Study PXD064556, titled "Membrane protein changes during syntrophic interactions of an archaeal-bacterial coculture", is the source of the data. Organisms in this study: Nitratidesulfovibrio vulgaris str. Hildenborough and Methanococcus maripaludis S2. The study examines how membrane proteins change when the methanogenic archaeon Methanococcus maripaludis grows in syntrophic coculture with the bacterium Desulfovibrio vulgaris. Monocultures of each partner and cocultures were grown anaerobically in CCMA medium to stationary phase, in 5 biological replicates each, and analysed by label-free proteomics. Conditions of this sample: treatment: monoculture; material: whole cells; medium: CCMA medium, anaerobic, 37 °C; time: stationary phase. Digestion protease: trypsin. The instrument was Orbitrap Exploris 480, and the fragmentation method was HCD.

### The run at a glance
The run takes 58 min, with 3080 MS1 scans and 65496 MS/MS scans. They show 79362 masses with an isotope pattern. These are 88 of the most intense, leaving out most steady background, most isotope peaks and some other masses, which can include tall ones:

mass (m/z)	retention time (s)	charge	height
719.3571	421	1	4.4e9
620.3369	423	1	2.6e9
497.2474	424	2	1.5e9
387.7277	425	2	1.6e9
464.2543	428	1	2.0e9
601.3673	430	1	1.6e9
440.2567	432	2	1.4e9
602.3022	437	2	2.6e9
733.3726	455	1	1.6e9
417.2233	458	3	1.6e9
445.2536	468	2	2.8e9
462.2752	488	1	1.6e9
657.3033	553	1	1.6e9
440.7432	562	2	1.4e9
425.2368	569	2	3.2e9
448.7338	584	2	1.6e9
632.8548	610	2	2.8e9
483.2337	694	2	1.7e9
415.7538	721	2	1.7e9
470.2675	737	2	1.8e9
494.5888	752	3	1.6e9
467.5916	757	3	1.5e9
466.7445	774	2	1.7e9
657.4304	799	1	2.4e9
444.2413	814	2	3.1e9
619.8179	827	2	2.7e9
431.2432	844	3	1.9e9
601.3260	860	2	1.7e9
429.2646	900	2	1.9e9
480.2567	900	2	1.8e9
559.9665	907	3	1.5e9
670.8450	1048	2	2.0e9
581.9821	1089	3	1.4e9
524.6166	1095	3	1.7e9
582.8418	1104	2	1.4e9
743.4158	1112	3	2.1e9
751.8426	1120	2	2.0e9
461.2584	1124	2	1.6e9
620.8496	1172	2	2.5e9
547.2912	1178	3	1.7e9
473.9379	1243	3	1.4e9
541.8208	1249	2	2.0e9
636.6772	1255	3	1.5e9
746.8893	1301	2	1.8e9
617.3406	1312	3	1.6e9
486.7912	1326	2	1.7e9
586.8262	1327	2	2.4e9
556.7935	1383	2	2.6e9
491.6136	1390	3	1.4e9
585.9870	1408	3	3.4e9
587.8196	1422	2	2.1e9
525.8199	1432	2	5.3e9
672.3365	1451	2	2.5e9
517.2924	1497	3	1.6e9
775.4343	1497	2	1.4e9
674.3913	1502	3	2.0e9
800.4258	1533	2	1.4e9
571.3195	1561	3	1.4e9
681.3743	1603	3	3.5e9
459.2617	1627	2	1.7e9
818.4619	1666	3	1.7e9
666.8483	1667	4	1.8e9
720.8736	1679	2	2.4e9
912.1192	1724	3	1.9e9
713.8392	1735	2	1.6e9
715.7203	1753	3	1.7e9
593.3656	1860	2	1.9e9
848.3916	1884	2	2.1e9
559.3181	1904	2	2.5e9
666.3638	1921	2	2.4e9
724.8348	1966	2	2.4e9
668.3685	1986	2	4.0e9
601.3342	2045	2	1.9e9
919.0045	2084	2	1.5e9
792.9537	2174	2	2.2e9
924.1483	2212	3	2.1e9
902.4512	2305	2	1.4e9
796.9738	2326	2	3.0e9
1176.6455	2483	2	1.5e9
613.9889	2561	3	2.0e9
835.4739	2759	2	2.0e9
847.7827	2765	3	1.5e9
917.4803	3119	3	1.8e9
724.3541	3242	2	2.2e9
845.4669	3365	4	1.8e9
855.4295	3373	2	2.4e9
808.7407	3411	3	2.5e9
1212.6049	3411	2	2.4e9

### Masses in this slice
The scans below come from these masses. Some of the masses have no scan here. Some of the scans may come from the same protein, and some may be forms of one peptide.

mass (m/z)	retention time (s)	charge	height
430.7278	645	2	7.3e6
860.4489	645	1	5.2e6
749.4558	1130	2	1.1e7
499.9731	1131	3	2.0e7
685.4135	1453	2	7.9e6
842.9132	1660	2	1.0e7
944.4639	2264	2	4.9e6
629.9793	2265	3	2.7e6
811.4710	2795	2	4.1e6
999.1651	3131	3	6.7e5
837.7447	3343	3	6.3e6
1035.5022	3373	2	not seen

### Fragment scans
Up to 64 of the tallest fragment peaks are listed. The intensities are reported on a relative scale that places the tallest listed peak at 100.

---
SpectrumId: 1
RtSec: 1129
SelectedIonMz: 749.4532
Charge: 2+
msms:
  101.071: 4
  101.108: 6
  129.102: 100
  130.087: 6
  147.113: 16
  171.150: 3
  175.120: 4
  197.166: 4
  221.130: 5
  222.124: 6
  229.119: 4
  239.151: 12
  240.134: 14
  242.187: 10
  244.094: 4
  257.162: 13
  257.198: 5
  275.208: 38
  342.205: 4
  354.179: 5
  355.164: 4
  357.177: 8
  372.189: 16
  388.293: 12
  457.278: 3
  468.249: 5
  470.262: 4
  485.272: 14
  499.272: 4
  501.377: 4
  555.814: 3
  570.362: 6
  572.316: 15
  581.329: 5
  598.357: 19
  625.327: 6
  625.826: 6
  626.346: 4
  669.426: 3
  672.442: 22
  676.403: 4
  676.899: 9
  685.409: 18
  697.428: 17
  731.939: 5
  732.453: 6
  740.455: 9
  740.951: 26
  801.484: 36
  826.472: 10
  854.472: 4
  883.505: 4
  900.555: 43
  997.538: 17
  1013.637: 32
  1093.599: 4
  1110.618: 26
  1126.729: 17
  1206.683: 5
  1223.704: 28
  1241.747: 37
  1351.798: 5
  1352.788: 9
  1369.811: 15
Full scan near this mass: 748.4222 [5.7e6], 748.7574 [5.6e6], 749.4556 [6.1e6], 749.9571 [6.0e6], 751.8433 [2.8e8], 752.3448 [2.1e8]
Peptide: KQDLLVEGNIIKK [very high]
Source protein: 5'-deoxyadenosine deaminase (dadD, Q6LX61)
Fragment ions: 129.102 [y1-H2O] | 900.555 [y8] | 275.208 [y2] | 1241.747 [y11] | 801.484 [y7] | 1013.637 [y9] | 1223.704 [b11] | 1110.618 [b10] | 672.442 [y6] | 598.357 [b5] | 685.409 [y12++] | 1126.729 [y10] | 697.428 [b6] | 997.538 [b9] | 372.189 [b3] | 147.113 [y1] | 1369.811 [y12] | 485.272 [b4] | 240.134 [b2-NH3] | 257.162 [b2] | 388.293 [y3] | 239.151 [b2-H2O] | 242.187 [int IK] | 826.472 [b7] | 740.455 [prec-H2O++] | 1352.788 [y12-NH3] | 676.899 [y12-NH3++] | 357.177 [int QDL] | 570.362 [a5] | 101.108 [a1] | 130.087 [y1-NH3] | 354.179 [b3-H2O] | 1351.798 [b12] | 257.198 [y2-H2O] | 468.249 [b4-NH3] | 581.329 [b5-NH3] | 1206.683 [b11-NH3] | 676.403 [b12++] | 355.164 [b3-NH3] | 101.071 [imm(Q)] | 244.094 [int QD] | 342.205 [int DLL] | 1093.599 [b10-NH3] | 499.272 [b9++] | 229.119 [int DL] | 470.262 [int QDLL] | 501.377 [y4] | 457.278 [a4] | 555.814 [b10++]

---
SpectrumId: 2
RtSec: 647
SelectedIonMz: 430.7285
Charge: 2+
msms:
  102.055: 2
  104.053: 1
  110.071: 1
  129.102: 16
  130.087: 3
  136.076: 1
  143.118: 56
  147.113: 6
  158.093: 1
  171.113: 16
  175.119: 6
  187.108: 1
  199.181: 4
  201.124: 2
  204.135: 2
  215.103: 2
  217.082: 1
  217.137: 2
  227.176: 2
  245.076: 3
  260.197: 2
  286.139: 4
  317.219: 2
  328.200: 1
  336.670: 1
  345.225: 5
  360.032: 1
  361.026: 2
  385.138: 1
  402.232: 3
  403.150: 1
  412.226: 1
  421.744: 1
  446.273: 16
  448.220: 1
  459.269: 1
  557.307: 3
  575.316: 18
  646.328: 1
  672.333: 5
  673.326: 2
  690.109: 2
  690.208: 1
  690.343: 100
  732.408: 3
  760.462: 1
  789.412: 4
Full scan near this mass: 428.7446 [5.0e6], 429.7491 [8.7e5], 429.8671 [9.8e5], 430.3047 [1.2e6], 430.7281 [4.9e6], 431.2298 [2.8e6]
Peptide: AVDETGIR [very high]
Source protein: 5'-deoxyadenosine deaminase (dadD, Q6LX61)
Fragment ions: 690.343 [y6] | 143.118 [a2] | 575.316 [y5] | 446.273 [y4] | 171.113 [b2] | 175.119 [y1] | 672.333 [y6-H2O] | 345.225 [y3] | 286.139 [b3] | 789.412 [y7] | 245.076 [int DE] | 557.307 [y5-H2O] | 215.103 [int VD] | 102.055 [imm(E)] | 217.082 [int DE-CO] | 328.200 [y3-NH3] | 336.670 [y6-H2O++] | 187.108 [int VD-CO] | 158.093 [y1-NH3]

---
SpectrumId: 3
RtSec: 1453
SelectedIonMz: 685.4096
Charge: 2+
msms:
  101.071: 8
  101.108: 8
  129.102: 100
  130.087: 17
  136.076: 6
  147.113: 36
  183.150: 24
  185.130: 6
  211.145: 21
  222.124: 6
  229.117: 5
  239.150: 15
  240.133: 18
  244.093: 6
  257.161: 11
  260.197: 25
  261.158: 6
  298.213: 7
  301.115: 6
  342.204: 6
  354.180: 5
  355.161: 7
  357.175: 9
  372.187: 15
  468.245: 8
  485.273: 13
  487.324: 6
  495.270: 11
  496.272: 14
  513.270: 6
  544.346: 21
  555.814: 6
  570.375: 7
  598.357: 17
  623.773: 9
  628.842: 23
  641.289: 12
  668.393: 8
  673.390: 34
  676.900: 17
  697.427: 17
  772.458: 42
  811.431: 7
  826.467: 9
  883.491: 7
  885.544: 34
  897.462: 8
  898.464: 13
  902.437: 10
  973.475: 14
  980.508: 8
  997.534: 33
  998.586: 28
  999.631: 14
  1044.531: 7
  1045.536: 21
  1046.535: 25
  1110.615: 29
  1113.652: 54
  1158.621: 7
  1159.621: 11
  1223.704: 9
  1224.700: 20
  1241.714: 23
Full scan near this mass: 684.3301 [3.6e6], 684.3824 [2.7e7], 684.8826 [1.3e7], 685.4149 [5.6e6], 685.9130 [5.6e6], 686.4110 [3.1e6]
Relative to scan 1, the neutral mass is about 128.09 Da lighter. Recurring here: scan 1's b5, b6, b7, b9, b10, b10++, b11 and y1. Shifted by that mass: scan 1's y6 to 544.346 (y5 here), y7 to 673.390 (y6 here), y8 to 772.458 (y7 here), y9 to 885.544 (y8 here), y11 to 1113.652 (y10 here).
Peptide: KQDLLVEGNIIK [very high]
Source protein: 5'-deoxyadenosine deaminase (dadD, Q6LX61)
Fragment ions: 129.102 [y1-H2O] | 1113.652 [y10] | 772.458 [y7] | 147.113 [y1] | 885.544 [y8] | 673.390 [y6] | 997.534 [b9] | 1110.615 [b10] | 260.197 [y2] | 1241.714 [y11] | 544.346 [y5] | 240.133 [b2-NH3] | 676.900 [prec-NH3++] | 598.357 [b5] | 130.087 [y1-NH3] | 697.427 [b6] | 239.150 [b2-H2O] | 372.187 [b3] | 485.273 [b4] | 257.161 [b2] | 357.175 [int QDL] | 1223.704 [b11] | 826.467 [b7] | 101.071 [imm(Q)] | 980.508 [b9-NH3] | 101.108 [a1] | 468.245 [b4-NH3] | 883.491 [b8] | 355.161 [b3-NH3] | 342.204 [int DLL] | 487.324 [y4] | 244.093 [int QD] | 555.814 [b10++] | 301.115 [int EGN] | 229.117 [int DL] | 354.180 [b3-H2O]

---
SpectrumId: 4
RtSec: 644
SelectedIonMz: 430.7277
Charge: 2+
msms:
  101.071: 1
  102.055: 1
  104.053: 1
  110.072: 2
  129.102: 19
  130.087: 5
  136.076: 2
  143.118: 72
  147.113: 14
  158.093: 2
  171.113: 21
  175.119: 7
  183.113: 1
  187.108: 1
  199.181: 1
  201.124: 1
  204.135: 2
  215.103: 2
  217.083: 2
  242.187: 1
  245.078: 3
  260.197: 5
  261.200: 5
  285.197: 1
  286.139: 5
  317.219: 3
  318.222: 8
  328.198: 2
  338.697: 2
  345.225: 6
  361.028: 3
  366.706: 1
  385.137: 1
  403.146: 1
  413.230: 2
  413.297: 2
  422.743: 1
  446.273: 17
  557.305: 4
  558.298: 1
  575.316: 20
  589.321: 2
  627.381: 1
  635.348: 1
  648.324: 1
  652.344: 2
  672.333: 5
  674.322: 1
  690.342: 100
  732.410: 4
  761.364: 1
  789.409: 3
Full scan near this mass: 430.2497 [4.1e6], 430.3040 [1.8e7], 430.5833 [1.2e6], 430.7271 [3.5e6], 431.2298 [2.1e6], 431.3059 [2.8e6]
Same precursor as scan 2 and at about the same time. Recurring here: scan 2's b2, b3, y1, y3, y4, y5, y6 and y7.
Peptide: AVDETGIR [very high]
Source protein: 5'-deoxyadenosine deaminase (dadD, Q6LX61)
Fragment ions: 690.342 [y6] | 143.118 [a2] | 171.113 [b2] | 575.316 [y5] | 446.273 [y4] | 175.119 [y1] | 345.225 [y3] | 286.139 [b3] | 672.333 [y6-H2O] | 557.305 [y5-H2O] | 245.078 [int DE] | 789.409 [y7] | 215.103 [int VD] | 328.198 [y3-NH3] | 217.083 [int DE-CO] | 158.093 [y1-NH3] | 403.146 [int DETG] | 187.108 [int VD-CO] | 102.055 [imm(E)]

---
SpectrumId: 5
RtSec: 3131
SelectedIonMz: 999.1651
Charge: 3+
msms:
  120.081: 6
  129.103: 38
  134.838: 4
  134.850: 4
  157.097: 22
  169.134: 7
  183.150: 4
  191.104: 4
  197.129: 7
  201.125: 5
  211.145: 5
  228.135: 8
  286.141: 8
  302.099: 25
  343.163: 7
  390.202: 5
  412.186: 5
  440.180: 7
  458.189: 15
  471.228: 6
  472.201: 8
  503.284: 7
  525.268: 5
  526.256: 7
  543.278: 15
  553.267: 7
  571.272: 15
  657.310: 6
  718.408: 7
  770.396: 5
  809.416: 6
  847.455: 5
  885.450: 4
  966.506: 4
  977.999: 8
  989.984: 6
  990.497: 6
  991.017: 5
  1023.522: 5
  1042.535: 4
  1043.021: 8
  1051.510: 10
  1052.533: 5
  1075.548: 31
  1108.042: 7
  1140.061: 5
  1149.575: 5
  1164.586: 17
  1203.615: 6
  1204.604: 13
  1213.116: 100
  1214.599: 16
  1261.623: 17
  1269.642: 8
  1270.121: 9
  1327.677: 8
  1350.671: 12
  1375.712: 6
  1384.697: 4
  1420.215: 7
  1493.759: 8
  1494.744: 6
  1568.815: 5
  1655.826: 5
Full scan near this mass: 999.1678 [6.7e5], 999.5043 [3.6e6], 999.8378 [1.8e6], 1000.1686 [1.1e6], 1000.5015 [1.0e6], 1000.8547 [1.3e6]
Peptide: GVADDIPLMEWLSGHIWPMESKLNEK [very high]
Source protein: 5'-deoxyadenosine deaminase (dadD, Q6LX61)
Fragment ions: 1213.116 [y20++] | 129.103 [a2] | 1075.548 [y9] | 302.099 [int ADD] | 157.097 [b2] | 1164.586 [y19++] | 1261.623 [y10] | 458.189 [b5] | 543.278 [a6] | 571.272 [b6] | 1204.604 [y20-NH3++] | 1493.759 [y12-H2O] | 1269.642 [y21++] | 286.141 [int VAD] | 228.135 [b3] | 977.999 [y16++] | 343.163 [b4] | 503.284 [y4] | 1108.042 [y18++] | 718.408 [y6] | 440.180 [b5-H2O] | 553.267 [b6-H2O] | 1420.215 [y24++] | 657.310 [int PLMEW] | 1494.744 [y12-NH3] | 471.228 [int PLME] | 390.202 [y3] | 847.455 [y7] | 770.396 [int PLMEWL] | 211.145 [int IP] | 201.125 [int LS] | 1655.826 [y14] | 1568.815 [y13] | 1384.697 [y23++] | 1042.535 [y17++] | 183.150 [int IP-CO]

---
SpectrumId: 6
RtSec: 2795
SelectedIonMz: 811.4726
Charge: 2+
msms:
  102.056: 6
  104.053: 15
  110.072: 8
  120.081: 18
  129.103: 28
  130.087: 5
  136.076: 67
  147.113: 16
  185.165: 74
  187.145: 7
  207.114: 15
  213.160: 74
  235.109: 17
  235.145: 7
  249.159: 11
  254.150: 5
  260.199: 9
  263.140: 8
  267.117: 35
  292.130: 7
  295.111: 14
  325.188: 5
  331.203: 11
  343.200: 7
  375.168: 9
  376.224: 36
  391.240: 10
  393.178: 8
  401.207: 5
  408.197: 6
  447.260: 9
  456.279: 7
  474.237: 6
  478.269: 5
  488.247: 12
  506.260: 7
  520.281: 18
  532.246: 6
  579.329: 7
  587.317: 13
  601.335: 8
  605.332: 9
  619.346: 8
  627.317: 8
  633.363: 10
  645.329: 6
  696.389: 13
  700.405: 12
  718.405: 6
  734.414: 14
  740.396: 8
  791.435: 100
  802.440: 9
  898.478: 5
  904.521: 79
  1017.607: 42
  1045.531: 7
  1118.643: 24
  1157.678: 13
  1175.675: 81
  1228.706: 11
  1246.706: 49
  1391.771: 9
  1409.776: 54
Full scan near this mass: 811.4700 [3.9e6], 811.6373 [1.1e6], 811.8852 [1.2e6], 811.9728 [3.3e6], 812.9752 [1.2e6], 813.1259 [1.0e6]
Peptide: IVYAGTLLGTIEMIK [very high]
Source protein: 5'-deoxyadenosine deaminase (dadD, Q6LX61)
Fragment ions: 791.435 [y7] | 1175.675 [y11] | 904.521 [y8] | 185.165 [a2] | 213.160 [b2] | 136.076 [imm(Y)] | 1409.776 [y13] | 1246.706 [y12] | 1017.607 [y9] | 376.224 [b3] | 129.103 [y1-H2O] | 1118.643 [y10] | 520.281 [y4] | 235.109 [int YA] | 147.113 [y1] | 104.053 [imm(M)] | 207.114 [int YA-CO] | 734.414 [y6] | 696.389 [y13-H2O++] | 587.317 [b6-H2O] | 700.405 [b7-H2O] | 1228.706 [y12-H2O] | 633.363 [y5] | 391.240 [y3] | 447.260 [b4] | 1391.771 [y13-H2O] | 260.199 [y2] | 605.332 [b6] | 263.140 [int VY] | 393.178 [int YAGT] | 292.130 [int YAG] | 235.145 [int VY-CO] | 579.329 [y11-H2O++] | 343.200 [int AGTL] | 102.056 [imm(E)] | 401.207 [int GTIE] | 130.087 [y1-NH3]

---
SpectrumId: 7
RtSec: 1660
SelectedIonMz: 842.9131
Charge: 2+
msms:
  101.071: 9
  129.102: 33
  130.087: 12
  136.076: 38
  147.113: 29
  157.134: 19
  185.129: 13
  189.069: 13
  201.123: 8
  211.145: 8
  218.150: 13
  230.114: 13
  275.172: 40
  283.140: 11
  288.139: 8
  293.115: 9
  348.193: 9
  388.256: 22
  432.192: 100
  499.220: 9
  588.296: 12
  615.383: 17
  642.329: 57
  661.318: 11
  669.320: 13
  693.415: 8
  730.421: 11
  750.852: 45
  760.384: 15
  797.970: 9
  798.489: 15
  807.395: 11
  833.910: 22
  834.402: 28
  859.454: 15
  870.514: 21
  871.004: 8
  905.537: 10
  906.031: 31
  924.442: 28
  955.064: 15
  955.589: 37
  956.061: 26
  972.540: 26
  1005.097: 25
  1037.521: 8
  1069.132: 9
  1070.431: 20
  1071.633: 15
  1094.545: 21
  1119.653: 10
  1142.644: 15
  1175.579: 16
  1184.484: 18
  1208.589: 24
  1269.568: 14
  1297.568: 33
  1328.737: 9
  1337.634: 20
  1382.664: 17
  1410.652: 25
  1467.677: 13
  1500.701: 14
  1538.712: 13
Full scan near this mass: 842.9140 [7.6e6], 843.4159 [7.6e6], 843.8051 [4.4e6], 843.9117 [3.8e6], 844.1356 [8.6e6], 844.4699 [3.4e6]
Peptide: no confident match

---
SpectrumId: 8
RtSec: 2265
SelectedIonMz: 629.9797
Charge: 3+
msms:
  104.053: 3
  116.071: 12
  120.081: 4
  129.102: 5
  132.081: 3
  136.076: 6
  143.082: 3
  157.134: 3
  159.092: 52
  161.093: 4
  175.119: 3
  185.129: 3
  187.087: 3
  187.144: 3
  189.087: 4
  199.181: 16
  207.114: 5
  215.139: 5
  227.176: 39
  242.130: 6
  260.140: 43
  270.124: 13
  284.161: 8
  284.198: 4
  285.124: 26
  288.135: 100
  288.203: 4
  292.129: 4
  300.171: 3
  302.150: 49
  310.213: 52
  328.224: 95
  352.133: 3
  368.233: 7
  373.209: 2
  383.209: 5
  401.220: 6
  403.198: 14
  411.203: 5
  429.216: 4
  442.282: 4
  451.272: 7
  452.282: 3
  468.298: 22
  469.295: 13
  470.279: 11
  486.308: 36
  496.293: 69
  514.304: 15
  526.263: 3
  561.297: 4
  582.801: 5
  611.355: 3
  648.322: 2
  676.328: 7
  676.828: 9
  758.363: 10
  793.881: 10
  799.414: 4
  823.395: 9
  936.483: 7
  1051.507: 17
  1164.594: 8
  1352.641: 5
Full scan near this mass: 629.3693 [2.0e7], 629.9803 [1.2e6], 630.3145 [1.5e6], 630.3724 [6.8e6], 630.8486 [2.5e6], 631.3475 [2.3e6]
Peptide: STIAYGMIDLFDEEKR [very high]
Source protein: 5'-deoxyadenosine deaminase (dadD, Q6LX61)
Fragment ions: 1051.507 [y8] | 403.198 [y6-H2O++] | 758.363 [y12++] | 793.881 [y13++] | 676.828 [y11++] | 823.395 [y6] | 284.161 [b3-H2O] | 1164.594 [y9] | 676.328 [y5] | 936.483 [y7] | 136.076 [imm(Y)] | 1352.641 [y11] | 582.801 [y9++] | 189.087 [b2] | 120.081 [imm(F)] | 561.297 [y4] | 161.093 [a2] | 104.053 [imm(M)] | 526.263 [y8++] | 175.119 [y1] | 373.209 [b4] | 648.322 [y10++]

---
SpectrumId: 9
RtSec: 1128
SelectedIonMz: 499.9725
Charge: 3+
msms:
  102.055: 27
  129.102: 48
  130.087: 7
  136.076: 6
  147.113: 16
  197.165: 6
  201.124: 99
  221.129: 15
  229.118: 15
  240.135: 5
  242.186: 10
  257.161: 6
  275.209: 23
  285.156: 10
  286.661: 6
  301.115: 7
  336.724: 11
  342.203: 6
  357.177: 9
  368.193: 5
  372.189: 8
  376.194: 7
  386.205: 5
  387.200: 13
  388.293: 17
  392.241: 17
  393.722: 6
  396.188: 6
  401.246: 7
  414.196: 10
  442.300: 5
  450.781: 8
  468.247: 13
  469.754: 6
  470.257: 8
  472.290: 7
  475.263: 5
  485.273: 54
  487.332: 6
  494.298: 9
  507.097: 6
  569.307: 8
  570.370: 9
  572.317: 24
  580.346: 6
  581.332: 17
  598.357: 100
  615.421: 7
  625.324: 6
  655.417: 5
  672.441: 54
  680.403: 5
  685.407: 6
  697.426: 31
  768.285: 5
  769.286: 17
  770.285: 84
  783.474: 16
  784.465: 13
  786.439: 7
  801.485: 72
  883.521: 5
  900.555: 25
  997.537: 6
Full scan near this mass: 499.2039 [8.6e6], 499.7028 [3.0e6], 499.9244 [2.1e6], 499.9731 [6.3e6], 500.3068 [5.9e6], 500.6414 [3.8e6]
The same neutral mass as scan 1, at another charge and at about the same time. Shared peaks include scan 1's b9, y1, y2, y3, y6, y7, y8 and y12++.
Peptide: KQDLLVEGNIIKK [very high]
Source protein: 5'-deoxyadenosine deaminase (dadD, Q6LX61)
Fragment ions: 598.357 [b5] | 201.124 [int DL-CO] | 801.485 [y7] | 672.441 [y6] | 485.273 [b4] | 129.102 [y1-H2O] | 697.426 [b6] | 102.055 [imm(E)] | 900.555 [y8] | 275.209 [y2] | 388.293 [y3] | 581.332 [b5-NH3] | 392.241 [y7-H2O++] | 147.113 [y1] | 783.474 [y7-H2O] | 229.118 [int DL] | 468.247 [b4-NH3] | 784.465 [y7-NH3] | 336.724 [y6++] | 285.156 [int GNI] | 242.186 [int IK] | 414.196 [int EGNI] | 357.177 [int QDL] | 494.298 [prec-NH3+++] | 450.781 [y8++] | 372.189 [b3] | 301.115 [int EGN] | 615.421 [y5] | 130.087 [y1-NH3] | 401.246 [y7++] | 342.203 [int DLL] | 997.537 [b9] | 580.346 [b5-H2O] | 257.161 [b2] | 685.407 [y12++] | 655.417 [y6-NH3] | 883.521 [y8-NH3] | 240.135 [b2-NH3] | 680.403 [b6-NH3]

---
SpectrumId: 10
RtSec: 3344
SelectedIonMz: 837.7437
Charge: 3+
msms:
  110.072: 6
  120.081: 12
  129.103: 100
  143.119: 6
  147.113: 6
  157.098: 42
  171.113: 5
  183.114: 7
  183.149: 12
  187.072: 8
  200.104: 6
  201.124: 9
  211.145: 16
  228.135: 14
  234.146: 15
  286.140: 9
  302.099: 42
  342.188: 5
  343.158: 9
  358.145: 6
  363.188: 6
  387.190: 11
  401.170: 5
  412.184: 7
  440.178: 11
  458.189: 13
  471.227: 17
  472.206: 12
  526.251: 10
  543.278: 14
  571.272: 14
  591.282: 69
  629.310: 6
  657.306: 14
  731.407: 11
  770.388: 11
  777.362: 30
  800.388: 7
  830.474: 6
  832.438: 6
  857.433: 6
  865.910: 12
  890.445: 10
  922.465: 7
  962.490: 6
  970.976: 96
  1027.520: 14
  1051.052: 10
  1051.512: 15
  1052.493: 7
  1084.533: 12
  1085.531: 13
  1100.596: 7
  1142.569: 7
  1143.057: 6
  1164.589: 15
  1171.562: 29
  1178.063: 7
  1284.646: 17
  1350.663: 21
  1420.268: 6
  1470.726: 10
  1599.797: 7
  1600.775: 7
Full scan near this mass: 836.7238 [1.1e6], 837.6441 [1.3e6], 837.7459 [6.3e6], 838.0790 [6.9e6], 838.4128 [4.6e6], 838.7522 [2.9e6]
Compared with scan 5, this peptide measures about 484.26 Da lighter. The peaks in common include that scan's b2, b3, b4, b5 and b6. Shifted by that mass: scan 5's y6 to 234.146 (y2 here), y7 to 363.188 (y3 here), y9 to 591.282 (y5 here), y10 to 777.362 (y6 here), y13 to 1084.533 (y9 here).
Peptide: GVADDIPLMEWLSGHIWPMESK [very high]
Source protein: 5'-deoxyadenosine deaminase (dadD, Q6LX61)
Fragment ions: 129.103 [a2] | 970.976 [y16++] | 591.282 [y5] | 157.098 [b2] | 302.099 [int ADD] | 777.362 [y6] | 1171.562 [y10] | 471.227 [int PLME] | 1284.646 [y11] | 211.145 [int IP] | 234.146 [y2] | 543.278 [a6] | 571.272 [b6] | 228.135 [b3] | 657.306 [int PLMEW] | 458.189 [b5] | 1085.531 [y9 13C] | 1084.533 [y9] | 865.910 [y14++] | 183.149 [int IP-CO] | 770.388 [int PLMEWL] | 440.178 [b5-H2O] | 1470.726 [y12] | 890.445 [y7] | 343.158 [b4] | 286.140 [int VAD] | 201.124 [int LS] | 187.072 [int AD] | 800.388 [y13++] | 183.114 [int LS-H2O] | 1178.063 [y20++] | 147.113 [y1] | 358.145 [int PME] | 143.119 [int VA-CO] | 363.188 [y3] | 110.072 [imm(H)] | 171.113 [int VA] | 342.188 [int PLM] | 401.170 [int VADD]

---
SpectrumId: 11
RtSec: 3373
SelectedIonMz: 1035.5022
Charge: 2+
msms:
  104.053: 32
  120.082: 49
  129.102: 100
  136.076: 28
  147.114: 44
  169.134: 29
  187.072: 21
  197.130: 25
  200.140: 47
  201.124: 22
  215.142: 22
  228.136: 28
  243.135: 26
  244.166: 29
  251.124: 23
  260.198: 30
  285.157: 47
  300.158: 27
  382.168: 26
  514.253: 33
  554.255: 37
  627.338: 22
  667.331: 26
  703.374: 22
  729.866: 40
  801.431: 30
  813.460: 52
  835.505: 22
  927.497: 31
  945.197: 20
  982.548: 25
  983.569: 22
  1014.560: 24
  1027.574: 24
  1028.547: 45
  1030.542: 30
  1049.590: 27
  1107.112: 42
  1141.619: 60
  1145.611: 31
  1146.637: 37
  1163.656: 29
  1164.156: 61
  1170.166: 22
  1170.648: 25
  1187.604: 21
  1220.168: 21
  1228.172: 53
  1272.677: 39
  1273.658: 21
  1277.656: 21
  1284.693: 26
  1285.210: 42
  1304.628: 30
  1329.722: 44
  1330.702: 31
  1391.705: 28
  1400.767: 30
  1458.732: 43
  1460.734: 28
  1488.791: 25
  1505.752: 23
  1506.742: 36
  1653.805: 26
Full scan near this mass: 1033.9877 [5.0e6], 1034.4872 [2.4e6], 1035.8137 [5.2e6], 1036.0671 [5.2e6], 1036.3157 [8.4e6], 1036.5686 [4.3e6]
Peptide: SGTTAFNDMYFFLDSIIK [high]
Source protein: 5'-deoxyadenosine deaminase (dadD, Q6LX61)
Fragment ions: 129.102 [y1-H2O] | 120.082 [imm(F)] | 147.114 [y1] | 104.053 [imm(M)] | 1145.611 [y9] | 260.198 [y2] | 136.076 [imm(Y)] | 1391.705 [y11] | 982.548 [y8] | 1505.752 [y12] | 835.505 [y7]

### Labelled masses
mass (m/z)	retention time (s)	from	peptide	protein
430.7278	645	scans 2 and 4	AVDETGIR	dadD
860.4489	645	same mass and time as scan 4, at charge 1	AVDETGIR	dadD
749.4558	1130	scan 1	KQDLLVEGNIIKK	dadD
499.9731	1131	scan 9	KQDLLVEGNIIKK	dadD
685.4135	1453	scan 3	KQDLLVEGNIIK	dadD
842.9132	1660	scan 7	not assigned	-
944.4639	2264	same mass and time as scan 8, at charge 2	STIAYGMIDLFDEEKR	dadD
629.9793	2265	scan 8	STIAYGMIDLFDEEKR	dadD
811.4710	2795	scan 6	IVYAGTLLGTIEMIK	dadD
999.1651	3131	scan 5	GVADDIPLMEWLSGHIWPMESKLNEK	dadD
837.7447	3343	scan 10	GVADDIPLMEWLSGHIWPMESK	dadD
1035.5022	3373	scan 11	SGTTAFNDMYFFLDSIIK	dadD

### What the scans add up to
- Scans 1, 2, 3, 4, 5, 6, 8, 9, 10 and 11: 8 peptides of 5'-deoxyadenosine deaminase (dadD, Q6LX61). These scans cover residues 13-25 and 67-149 of its 422 residues.